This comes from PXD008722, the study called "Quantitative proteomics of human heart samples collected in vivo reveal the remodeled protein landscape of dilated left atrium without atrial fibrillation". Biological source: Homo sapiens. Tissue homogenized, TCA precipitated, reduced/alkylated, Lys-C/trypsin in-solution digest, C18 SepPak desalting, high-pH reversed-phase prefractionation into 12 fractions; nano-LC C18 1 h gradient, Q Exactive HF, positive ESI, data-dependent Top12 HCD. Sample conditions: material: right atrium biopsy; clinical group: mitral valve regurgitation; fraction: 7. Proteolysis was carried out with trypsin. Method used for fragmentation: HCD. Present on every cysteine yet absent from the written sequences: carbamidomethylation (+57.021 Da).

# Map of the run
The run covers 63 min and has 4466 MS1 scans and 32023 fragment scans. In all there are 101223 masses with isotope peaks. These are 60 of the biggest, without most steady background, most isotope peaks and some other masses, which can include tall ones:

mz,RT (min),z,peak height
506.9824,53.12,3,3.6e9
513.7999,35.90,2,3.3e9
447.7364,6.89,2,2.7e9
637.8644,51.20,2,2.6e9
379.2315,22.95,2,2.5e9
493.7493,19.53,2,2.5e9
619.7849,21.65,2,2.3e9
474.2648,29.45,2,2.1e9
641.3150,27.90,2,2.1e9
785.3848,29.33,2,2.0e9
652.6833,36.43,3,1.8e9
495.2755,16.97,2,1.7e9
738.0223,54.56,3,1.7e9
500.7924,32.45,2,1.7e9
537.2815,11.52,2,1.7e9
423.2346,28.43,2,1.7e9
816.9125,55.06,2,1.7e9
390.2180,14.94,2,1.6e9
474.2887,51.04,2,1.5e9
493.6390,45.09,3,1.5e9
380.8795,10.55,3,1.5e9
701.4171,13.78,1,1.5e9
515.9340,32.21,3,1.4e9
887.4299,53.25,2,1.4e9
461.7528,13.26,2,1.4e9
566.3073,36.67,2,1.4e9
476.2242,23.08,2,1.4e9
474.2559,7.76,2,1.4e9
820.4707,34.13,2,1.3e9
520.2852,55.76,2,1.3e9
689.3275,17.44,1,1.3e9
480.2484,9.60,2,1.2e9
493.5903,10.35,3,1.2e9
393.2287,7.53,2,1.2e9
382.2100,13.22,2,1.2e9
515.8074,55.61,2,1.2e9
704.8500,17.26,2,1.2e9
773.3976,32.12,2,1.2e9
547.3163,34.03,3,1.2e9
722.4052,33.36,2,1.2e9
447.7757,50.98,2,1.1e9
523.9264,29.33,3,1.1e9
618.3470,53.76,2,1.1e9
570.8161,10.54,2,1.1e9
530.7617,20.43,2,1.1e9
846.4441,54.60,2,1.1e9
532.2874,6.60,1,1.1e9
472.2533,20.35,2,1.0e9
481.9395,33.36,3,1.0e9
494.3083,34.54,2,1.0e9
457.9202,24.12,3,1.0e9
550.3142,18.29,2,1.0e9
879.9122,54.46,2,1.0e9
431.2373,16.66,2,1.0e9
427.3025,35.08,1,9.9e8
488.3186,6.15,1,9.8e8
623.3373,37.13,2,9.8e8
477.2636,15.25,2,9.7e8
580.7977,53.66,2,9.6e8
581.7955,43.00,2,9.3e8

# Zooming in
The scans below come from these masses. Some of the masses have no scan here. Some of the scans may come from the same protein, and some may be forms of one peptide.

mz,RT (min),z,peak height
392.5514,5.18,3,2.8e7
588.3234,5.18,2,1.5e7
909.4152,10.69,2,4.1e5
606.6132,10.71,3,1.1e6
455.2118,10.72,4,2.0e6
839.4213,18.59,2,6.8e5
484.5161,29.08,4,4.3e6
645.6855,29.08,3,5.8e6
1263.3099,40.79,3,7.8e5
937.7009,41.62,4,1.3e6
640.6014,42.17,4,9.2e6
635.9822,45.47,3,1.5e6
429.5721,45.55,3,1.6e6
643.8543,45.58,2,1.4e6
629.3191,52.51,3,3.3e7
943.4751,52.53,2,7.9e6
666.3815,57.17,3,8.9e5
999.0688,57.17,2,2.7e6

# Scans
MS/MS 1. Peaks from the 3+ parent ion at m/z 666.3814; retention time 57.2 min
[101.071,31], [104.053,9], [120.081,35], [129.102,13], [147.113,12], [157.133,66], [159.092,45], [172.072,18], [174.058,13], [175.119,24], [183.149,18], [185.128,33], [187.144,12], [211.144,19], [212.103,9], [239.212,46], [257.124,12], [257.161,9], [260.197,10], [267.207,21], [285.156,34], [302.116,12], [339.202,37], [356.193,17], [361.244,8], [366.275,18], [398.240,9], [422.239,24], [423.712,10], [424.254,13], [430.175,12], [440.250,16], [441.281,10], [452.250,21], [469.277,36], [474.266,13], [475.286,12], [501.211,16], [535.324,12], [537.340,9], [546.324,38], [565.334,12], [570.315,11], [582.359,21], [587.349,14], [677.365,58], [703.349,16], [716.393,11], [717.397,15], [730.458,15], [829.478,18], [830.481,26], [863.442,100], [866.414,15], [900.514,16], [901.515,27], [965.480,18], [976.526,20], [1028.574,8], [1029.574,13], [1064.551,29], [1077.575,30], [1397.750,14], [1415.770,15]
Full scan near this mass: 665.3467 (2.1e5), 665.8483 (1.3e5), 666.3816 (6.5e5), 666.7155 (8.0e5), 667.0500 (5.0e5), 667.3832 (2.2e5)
Top candidate: AIGNIIPLQTLWMANTIK
How sure: 99%
Also possible: none found
From: Methionyl-tRNA formyltransferase, mitochondrial (MTFMT, Q96DP5)
Fragment annotation:
147.113  y1
260.197  y2
361.244  y3
475.286  y4
546.324  y5
677.365  y6
863.442  y7
976.526  y8
1077.575  y9
1415.770  y12
185.128  b2
356.193  b4
469.277  b5
582.359  b6
129.102  y1-H2O
423.712  y7-NH3++
1397.750  y12-H2O
452.250  b5-NH3
565.334  b6-NH3
157.133  a2
441.281  a5
172.072  int. GN
183.149  int. IP-CO
211.144  int. IP
285.156  int. IGN
339.202  int. PLQ
398.240  int. IGNI
440.250  int. PLQT
101.071  imm Q
104.053  imm M
159.092  imm W

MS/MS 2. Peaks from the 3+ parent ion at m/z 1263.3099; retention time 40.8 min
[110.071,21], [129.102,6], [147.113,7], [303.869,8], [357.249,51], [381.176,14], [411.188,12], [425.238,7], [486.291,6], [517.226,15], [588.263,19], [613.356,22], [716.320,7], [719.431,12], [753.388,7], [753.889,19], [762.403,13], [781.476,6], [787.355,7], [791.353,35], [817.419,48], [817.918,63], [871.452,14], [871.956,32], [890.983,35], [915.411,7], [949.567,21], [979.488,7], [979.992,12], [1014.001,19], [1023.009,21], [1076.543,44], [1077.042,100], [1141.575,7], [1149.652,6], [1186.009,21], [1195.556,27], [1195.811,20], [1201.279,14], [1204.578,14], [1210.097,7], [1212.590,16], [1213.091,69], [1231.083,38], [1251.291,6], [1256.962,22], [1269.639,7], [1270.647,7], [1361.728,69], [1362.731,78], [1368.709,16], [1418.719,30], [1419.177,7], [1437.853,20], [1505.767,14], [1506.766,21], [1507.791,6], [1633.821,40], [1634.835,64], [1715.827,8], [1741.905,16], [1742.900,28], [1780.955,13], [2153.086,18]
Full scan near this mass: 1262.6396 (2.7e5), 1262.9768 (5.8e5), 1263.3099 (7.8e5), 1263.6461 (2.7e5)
Top candidate: NAHGHAQAGALLQVHQPPESPPADPDEAPAPVVEPLK as its M+3 isotope
How sure: 99%
Also possible: none found
From: Obscurin-like protein 1 (OBSL1, O75147)
Fragment annotation:
147.113  y1
357.249  y3
486.291  y4
781.476  y7
949.567  y9
1149.652  y11
1361.728  y13
1741.905  y17
871.452  y17++
979.488  y19++
1076.543  y21++
1634.835  y32++
517.226  b5
588.263  b6
716.320  b7
787.355  b8
915.411  b10
1141.575  b12
1269.639  b13
1368.709  b14
1505.767  b15
753.388  b15++
1633.821  b16
817.419  b16++
1212.590  b24++
129.102  y1-H2O
1014.001  b20-NH3++
381.176  int. PPAD
411.188  int. PPES
425.238  int. PVVE
110.071  imm H
753.889  b15++ 13C
817.918  b16++ 13C
871.956  y17++ 13C
979.992  y19++ 13C
1077.042  y21++ 13C
1213.091  b24++ 13C
1270.647  b13 13C
1362.731  y13 13C
1506.766  b15 13C
1742.900  y17 13C

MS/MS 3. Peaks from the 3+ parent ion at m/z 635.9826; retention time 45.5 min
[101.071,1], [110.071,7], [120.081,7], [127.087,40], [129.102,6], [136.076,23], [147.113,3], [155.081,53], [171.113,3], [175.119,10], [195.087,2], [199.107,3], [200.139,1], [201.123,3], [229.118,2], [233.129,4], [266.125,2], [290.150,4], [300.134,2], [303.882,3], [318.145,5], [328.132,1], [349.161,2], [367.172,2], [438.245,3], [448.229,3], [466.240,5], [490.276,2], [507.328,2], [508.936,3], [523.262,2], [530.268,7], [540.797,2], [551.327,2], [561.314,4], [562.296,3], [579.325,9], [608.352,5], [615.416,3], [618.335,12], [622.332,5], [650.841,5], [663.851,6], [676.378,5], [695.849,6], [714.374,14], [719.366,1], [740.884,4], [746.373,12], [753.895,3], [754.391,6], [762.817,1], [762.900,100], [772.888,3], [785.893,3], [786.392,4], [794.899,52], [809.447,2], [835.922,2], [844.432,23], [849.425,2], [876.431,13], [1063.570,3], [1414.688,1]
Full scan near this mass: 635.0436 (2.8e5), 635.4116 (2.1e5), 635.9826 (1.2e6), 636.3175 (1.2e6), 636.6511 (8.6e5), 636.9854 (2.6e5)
Top candidate: GPYPTM(+15.99)YTFRPW(+3.99)TIR
How sure: 85%
Also possible: none found
From: Methylmalonyl-CoA mutase, mitochondrial (MMUT, P22033)
Fragment annotation:
175.119  y1
579.325  y4
676.378  y5
490.276  y7++
540.797  y8++
622.332  y9++
695.849  y10++
746.373  y11++
794.899  y12++
530.268  y12+++
876.431  y13++
155.081  b2
318.145  b3
561.314  y4-H2O
562.296  y4-NH3
1063.570  y8-NH3
663.851  y10-CH4SO++
714.374  y11-CH4SO++
762.900  y12-CH4SO++
785.893  y12-H2O++
786.392  y12-NH3++
844.432  y13-CH4SO++
300.134  b3-H2O
127.087  a2
290.150  a3
171.113  int. PT-CO
199.107  int. PT
120.081  imm F
136.076  imm Y

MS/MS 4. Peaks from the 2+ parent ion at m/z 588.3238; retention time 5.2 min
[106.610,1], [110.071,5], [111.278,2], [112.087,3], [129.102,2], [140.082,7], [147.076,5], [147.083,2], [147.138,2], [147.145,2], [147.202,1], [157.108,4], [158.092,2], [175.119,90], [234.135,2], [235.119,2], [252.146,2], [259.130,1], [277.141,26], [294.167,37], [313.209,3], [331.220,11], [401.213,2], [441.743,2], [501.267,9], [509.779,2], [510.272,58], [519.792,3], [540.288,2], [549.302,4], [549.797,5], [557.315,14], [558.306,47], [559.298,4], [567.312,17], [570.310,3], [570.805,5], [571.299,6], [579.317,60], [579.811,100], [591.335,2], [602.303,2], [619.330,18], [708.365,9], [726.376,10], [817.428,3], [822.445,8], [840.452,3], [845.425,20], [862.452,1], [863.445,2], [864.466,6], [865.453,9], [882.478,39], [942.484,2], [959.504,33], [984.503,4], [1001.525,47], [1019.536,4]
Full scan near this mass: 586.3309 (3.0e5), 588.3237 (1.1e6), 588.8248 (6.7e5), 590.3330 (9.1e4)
Top candidate: HRPVEPERR
How sure: 98%
Also possible: none found
From: Large ribosomal subunit protein bL19m (MRPL19, P49406)
Fragment annotation:
175.119  y1
331.220  y2
557.315  y4
882.478  y7
441.743  y7++
519.792  y8++
294.167  b2
619.330  b5
845.425  b7
1001.525  b8
501.267  b8++
157.108  y1-H2O
158.092  y1-NH3
313.209  y2-H2O
540.288  y4-NH3
864.466  y7-H2O
865.453  y7-NH3
277.141  b2-NH3
602.303  b5-NH3
984.503  b8-NH3
591.335  a5
817.428  a7
579.317  precursor-H2O++
579.811  precursor-NH3++
708.365  int. PVEPER
110.071  imm H
112.087  imm R-NH3

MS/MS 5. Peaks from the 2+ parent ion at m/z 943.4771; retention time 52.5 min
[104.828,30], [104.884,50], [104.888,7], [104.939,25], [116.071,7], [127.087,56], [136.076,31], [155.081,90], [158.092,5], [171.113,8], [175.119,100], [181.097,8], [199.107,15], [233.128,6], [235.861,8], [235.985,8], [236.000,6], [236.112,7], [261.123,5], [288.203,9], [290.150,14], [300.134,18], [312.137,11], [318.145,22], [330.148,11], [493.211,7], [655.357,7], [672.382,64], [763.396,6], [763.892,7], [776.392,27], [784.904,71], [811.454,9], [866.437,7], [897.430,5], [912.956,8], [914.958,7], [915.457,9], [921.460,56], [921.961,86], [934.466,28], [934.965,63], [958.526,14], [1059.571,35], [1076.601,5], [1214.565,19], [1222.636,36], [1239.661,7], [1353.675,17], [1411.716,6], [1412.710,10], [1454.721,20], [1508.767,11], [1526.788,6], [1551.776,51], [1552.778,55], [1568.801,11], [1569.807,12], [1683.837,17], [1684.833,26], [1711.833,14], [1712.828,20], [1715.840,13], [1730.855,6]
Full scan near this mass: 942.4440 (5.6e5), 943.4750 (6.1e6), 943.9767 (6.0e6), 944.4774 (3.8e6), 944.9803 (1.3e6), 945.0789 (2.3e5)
Relative to scan 3, the neutral mass is about 19.99 Da lighter. Recurring here: scan 3's b2, b3 and y1. Moved by the same mass, divided by the ion's charge: scan 3's y12++ to 784.904, y13++ to 866.437.
Top candidate: GPYPTMYTFRPWTIR
How sure: 99%
Also possible: none found
From: Methylmalonyl-CoA mutase, mitochondrial (MMUT, P22033)
Fragment annotation:
175.119  y1
288.203  y2
672.382  y5
1076.601  y8
1239.661  y9
1568.801  y12
784.904  y12++
866.437  y13++
914.958  y14++
155.081  b2
318.145  b3
1214.565  b10
1711.833  b14
158.092  y1-NH3
655.357  y5-NH3
811.454  y6-NH3
958.526  y7-NH3
1059.571  y8-NH3
1222.636  y9-NH3
1353.675  y10-NH3
1454.721  y11-NH3
1551.776  y12-NH3
776.392  y12-NH3++
300.134  b3-H2O
127.087  a2
290.150  a3
1683.837  a14
934.466  precursor-H2O++
934.965  precursor-NH3++
171.113  int. PT-CO
181.097  int. PT-H2O
199.107  int. PT
233.128  int. PY-CO
261.123  int. PY
312.137  int. PTM-H2O
330.148  int. PTM
493.211  int. YPTM
136.076  imm Y
915.457  y14++ 13C
1552.778  y12-NH3 13C
1569.807  y12 13C
1684.833  a14 13C
1712.828  b14 13C

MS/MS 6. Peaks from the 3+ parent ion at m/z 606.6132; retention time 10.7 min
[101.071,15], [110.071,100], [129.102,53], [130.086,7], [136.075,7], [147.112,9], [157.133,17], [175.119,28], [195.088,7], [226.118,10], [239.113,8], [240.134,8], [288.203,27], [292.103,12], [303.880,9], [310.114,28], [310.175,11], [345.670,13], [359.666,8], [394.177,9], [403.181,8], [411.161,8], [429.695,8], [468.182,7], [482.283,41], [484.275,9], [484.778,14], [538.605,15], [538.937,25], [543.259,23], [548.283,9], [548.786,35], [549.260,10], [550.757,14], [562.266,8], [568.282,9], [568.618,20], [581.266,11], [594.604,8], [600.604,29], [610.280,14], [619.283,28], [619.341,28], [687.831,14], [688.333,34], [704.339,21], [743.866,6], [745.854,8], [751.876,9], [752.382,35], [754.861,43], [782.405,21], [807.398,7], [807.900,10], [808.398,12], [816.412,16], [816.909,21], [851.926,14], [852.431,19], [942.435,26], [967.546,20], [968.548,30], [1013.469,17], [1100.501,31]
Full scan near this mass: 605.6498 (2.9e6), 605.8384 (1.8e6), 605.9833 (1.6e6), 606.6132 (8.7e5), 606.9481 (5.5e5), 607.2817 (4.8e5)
Top candidate: DGHTGLHSACYHGHIR
How sure: 99%
Also possible: none found
From: Isoform 1 of Serine/threonine-protein kinase TNNI3K (TNNI3K, Q59H18-1) (or a close relative)
Fragment annotation:
175.119  y1
288.203  y2
482.283  y4
619.341  y5
310.175  y5++
782.405  y6
942.435  y7
1013.469  y8
1100.501  y9
550.757  y9++
619.283  y10++
704.339  y12++
754.861  y13++
549.260  y14+++
310.114  b3
411.161  b4
468.182  b5
581.266  b6
359.666  b7++
403.181  b8++
610.280  y10-H2O++
745.854  y13-H2O++
292.103  b3-H2O
394.177  b8-H2O++
429.695  b9-H2O++
600.604  precursor-H2O+++
195.088  int. GH
239.113  int. HT
110.071  imm H
136.075  imm Y

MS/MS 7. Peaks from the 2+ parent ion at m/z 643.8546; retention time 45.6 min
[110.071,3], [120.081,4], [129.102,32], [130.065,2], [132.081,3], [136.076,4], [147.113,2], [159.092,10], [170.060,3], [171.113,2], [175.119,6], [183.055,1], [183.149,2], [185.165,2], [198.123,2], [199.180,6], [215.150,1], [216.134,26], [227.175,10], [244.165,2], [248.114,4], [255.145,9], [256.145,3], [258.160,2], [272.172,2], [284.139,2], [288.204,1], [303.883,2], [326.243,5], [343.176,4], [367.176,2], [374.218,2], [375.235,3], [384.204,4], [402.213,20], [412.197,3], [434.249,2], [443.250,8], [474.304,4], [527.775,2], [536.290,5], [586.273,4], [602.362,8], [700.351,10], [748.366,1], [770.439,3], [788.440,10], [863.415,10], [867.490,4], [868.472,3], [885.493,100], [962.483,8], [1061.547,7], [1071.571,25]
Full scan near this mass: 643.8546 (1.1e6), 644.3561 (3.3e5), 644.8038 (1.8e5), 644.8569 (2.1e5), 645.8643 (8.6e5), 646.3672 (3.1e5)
Top candidate: SKWPWQVSLR
How sure: 99%
Also possible: none found
From: Tryptase beta-2 (TPSB2, P20231) (or a close relative)
Fragment annotation:
175.119  y1
288.204  y2
375.235  y3
474.304  y4
602.362  y5
788.440  y6
885.493  y7
443.250  y7++
1071.571  y8
536.290  y8++
216.134  b2
402.213  b3
343.176  b5++
867.490  y7-H2O
868.472  y7-NH3
434.249  y7-H2O++
527.775  y8-NH3++
198.123  b2-H2O
384.204  b3-H2O
374.218  a3
256.145  int. WP-CO
284.139  int. WP
412.197  int. PWQ
159.092  imm W

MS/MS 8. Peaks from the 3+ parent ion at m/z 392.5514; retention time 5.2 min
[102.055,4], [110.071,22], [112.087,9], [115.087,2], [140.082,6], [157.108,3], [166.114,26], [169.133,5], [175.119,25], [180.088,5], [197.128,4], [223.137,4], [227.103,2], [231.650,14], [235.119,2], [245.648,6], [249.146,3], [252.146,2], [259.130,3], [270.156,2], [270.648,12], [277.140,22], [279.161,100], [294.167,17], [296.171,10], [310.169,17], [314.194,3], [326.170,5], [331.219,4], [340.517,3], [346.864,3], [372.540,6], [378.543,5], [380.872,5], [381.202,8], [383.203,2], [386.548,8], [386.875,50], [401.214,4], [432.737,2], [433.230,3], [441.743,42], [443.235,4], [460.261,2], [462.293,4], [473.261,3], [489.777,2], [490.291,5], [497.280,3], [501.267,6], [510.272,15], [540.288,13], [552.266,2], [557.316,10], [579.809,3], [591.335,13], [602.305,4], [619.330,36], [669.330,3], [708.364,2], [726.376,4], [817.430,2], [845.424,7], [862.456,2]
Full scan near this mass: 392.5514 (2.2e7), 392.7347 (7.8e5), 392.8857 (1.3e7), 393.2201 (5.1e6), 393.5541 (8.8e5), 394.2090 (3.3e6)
The same neutral mass as scan 4, at another charge and at about the same time. Recurring here: scan 4's b2, b5, b7, b8++, y1, y2, y4 and y7++.
Top candidate: HRPVEPERR
How sure: 98%
Also possible: none found
From: Large ribosomal subunit protein bL19m (MRPL19, P49406)
Fragment annotation:
175.119  y1
331.219  y2
166.114  y2++
460.261  y3
557.316  y4
279.161  y4++
441.743  y7++
346.864  y8+++
294.167  b2
490.291  b4
245.648  b4++
619.330  b5
310.169  b5++
845.424  b7
501.267  b8++
157.108  y1-H2O
314.194  y2-NH3
443.235  y3-NH3
540.288  y4-NH3
270.156  y4-H2O++
270.648  y4-NH3++
669.330  y5-NH3
432.737  y7-H2O++
433.230  y7-NH3++
277.140  b2-NH3
473.261  b4-NH3
602.305  b5-NH3
462.293  a4
591.335  a5
817.430  a7
386.548  precursor-H2O+++
386.875  precursor-NH3+++
169.133  int. PV-CO
197.128  int. PV
227.103  int. EP
326.170  int. PVE
383.203  int. PER
552.266  int. PVEPE
708.364  int. PVEPER
102.055  imm E
110.071  imm H
112.087  imm R-NH3

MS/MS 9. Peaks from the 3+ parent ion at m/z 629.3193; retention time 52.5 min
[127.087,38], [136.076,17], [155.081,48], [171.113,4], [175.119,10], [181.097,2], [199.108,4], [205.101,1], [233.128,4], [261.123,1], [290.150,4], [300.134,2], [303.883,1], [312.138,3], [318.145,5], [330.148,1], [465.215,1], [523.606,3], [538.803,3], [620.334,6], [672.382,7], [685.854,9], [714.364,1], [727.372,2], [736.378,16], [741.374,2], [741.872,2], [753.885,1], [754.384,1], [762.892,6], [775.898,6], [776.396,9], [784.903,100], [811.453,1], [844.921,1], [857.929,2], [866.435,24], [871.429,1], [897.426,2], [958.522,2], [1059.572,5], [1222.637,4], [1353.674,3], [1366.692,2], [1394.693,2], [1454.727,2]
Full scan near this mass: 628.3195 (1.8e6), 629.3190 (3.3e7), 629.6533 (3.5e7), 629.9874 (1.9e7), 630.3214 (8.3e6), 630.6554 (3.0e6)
The same neutral mass as scan 5, at another charge and at about the same time. Shared peaks include that scan's b2, b3, y1, y5, y12++ and y13++.
Top candidate: GPYPTMYTFRPWTIR
How sure: 99%
Also possible: none found
From: Methylmalonyl-CoA mutase, mitochondrial (MMUT, P22033)
Fragment annotation:
175.119  y1
672.382  y5
538.803  y8++
620.334  y9++
685.854  y10++
736.378  y11++
784.903  y12++
523.606  y12+++
866.435  y13++
155.081  b2
318.145  b3
811.453  y6-NH3
958.522  y7-NH3
1059.572  y8-NH3
1222.637  y9-NH3
1353.674  y10-NH3
1454.727  y11-NH3
727.372  y11-H2O++
775.898  y12-H2O++
776.396  y12-NH3++
857.929  y13-NH3++
300.134  b3-H2O
127.087  a2
290.150  a3
171.113  int. PT-CO
181.097  int. PT-H2O
199.108  int. PT
233.128  int. PY-CO
261.123  int. PY
312.138  int. PTM-H2O
330.148  int. PTM
136.076  imm Y

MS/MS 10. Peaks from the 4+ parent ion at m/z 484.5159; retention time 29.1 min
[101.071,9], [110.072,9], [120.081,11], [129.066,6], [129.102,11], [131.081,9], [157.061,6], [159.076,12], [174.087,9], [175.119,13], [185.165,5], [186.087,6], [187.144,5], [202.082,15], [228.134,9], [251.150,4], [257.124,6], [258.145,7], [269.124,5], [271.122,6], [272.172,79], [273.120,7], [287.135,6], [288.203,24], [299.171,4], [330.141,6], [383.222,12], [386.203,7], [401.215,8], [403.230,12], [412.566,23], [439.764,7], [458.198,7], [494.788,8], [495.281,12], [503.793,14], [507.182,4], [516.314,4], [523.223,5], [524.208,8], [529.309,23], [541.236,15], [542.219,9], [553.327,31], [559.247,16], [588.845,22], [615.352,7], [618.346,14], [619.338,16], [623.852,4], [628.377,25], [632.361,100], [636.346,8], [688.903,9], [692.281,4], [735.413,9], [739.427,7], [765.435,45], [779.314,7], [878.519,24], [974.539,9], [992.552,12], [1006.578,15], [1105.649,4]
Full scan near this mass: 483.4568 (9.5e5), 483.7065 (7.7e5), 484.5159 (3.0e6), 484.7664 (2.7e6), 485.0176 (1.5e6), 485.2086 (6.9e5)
Top candidate: NSAGQTLSAVQLHVKEPR
How sure: 99%
Also possible: none found
From: Obscurin-like protein 1 (OBSL1, O75147)
Fragment annotation:
175.119  y1
272.172  y2
401.215  y3
529.309  y4
628.377  y5
765.435  y6
383.222  y6++
878.519  y7
439.764  y7++
1006.578  y8
503.793  y8++
1105.649  y9
553.327  y9++
588.845  y10++
632.361  y11++
688.903  y12++
739.427  y13++
202.082  b2
273.120  b3
330.141  b4
458.198  b5
559.247  b6
494.788  y8-H2O++
495.281  y8-NH3++
623.852  y11-NH3++
541.236  b6-H2O
542.219  b6-NH3
174.087  a2
129.066  int. AG
131.081  int. SA-CO
159.076  int. SA
186.087  int. GQ
228.134  int. VQ
251.150  int. LH
257.124  int. AGQ
258.145  int. KE
269.124  int. GQT-H2O
287.135  int. GQT
299.171  int. AVQ
386.203  int. SAVQ
101.071  imm Q
110.072  imm H

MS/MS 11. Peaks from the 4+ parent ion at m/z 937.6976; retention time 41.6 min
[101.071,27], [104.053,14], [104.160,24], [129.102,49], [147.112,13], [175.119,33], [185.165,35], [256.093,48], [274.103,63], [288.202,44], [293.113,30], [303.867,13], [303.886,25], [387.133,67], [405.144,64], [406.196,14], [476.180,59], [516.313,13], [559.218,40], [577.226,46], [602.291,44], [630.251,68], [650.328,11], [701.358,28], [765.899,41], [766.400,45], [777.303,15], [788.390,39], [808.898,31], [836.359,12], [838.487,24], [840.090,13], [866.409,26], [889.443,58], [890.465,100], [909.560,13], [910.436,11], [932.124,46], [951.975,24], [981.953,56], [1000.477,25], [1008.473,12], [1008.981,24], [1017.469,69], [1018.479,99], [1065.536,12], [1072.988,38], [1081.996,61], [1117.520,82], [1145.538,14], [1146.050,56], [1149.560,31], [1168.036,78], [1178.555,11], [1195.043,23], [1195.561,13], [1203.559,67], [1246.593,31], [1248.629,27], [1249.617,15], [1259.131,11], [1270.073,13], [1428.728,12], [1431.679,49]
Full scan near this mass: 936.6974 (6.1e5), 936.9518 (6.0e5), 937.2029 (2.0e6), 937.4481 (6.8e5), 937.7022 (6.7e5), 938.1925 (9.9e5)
Top candidate: no reliable match

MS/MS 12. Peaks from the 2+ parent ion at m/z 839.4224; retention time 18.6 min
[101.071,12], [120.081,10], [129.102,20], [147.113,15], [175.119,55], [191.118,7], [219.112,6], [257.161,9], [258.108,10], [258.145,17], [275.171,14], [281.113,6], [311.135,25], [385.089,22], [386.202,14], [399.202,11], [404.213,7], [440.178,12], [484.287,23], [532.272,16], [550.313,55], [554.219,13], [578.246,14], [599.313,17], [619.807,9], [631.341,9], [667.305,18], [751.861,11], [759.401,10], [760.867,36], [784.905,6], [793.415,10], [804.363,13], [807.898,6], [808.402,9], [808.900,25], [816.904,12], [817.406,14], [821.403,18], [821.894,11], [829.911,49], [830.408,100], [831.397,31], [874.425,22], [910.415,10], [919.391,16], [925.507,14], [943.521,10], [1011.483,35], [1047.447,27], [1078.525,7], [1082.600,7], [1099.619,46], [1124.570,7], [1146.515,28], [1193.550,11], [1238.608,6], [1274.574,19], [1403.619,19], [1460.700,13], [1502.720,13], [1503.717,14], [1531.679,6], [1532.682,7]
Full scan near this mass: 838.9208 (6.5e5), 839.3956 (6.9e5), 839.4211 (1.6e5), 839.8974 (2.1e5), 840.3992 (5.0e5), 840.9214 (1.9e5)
Top candidate: IVRDDMLCAGNTRR as its M+1 isotope
How sure: 40%
Also possible: none found
From: Tryptase beta-2 (TPSB2, P20231) (or a close relative), if the peptide is right
Fragment annotation:
175.119  y1
1078.525  y9
1193.550  y10
484.287  b4
599.313  b5
1502.720  b13
751.861  b13++
829.911  precursor-H2O++
830.408  precursor-NH3++
1503.717  b13 13C

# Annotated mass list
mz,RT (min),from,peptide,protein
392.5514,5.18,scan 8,HRPVEPERR,MRPL19
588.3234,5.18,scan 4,HRPVEPERR,MRPL19
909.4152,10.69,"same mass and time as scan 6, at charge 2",DGHTGLHSACYHGHIR,TNNI3K (or a close relative)
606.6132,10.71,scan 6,DGHTGLHSACYHGHIR,TNNI3K (or a close relative)
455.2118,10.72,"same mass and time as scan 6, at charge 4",DGHTGLHSACYHGHIR,TNNI3K (or a close relative)
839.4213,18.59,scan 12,IVRDDMLCAGNTRR as its M+1 isotope (only a guess),"TPSB2 (or a close relative), if the peptide is right"
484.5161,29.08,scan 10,NSAGQTLSAVQLHVKEPR,OBSL1
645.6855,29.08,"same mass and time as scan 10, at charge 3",NSAGQTLSAVQLHVKEPR,OBSL1
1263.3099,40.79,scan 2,NAHGHAQAGALLQVHQPPESPPADPDEAPAPVVEPLK as its M+3 isotope,OBSL1
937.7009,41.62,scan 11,not assigned,-
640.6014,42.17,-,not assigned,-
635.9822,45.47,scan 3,GPYPTM(+15.99)YTFRPW(+3.99)TIR,MMUT
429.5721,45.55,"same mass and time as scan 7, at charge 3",SKWPWQVSLR,TPSB2 (or a close relative)
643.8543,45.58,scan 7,SKWPWQVSLR,TPSB2 (or a close relative)
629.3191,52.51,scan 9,GPYPTMYTFRPWTIR,MMUT
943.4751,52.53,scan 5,GPYPTMYTFRPWTIR,MMUT
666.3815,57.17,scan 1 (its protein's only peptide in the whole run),AIGNIIPLQTLWMANTIK,MTFMT (rests on one peptide)
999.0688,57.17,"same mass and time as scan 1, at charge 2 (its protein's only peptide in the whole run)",AIGNIIPLQTLWMANTIK,MTFMT (rests on one peptide)

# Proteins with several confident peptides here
- Scans 2 and 10: 2 peptides of Obscurin-like protein 1 (OBSL1, O75147). These scans cover residues 213-249 and 323-340 of its 1896 residues.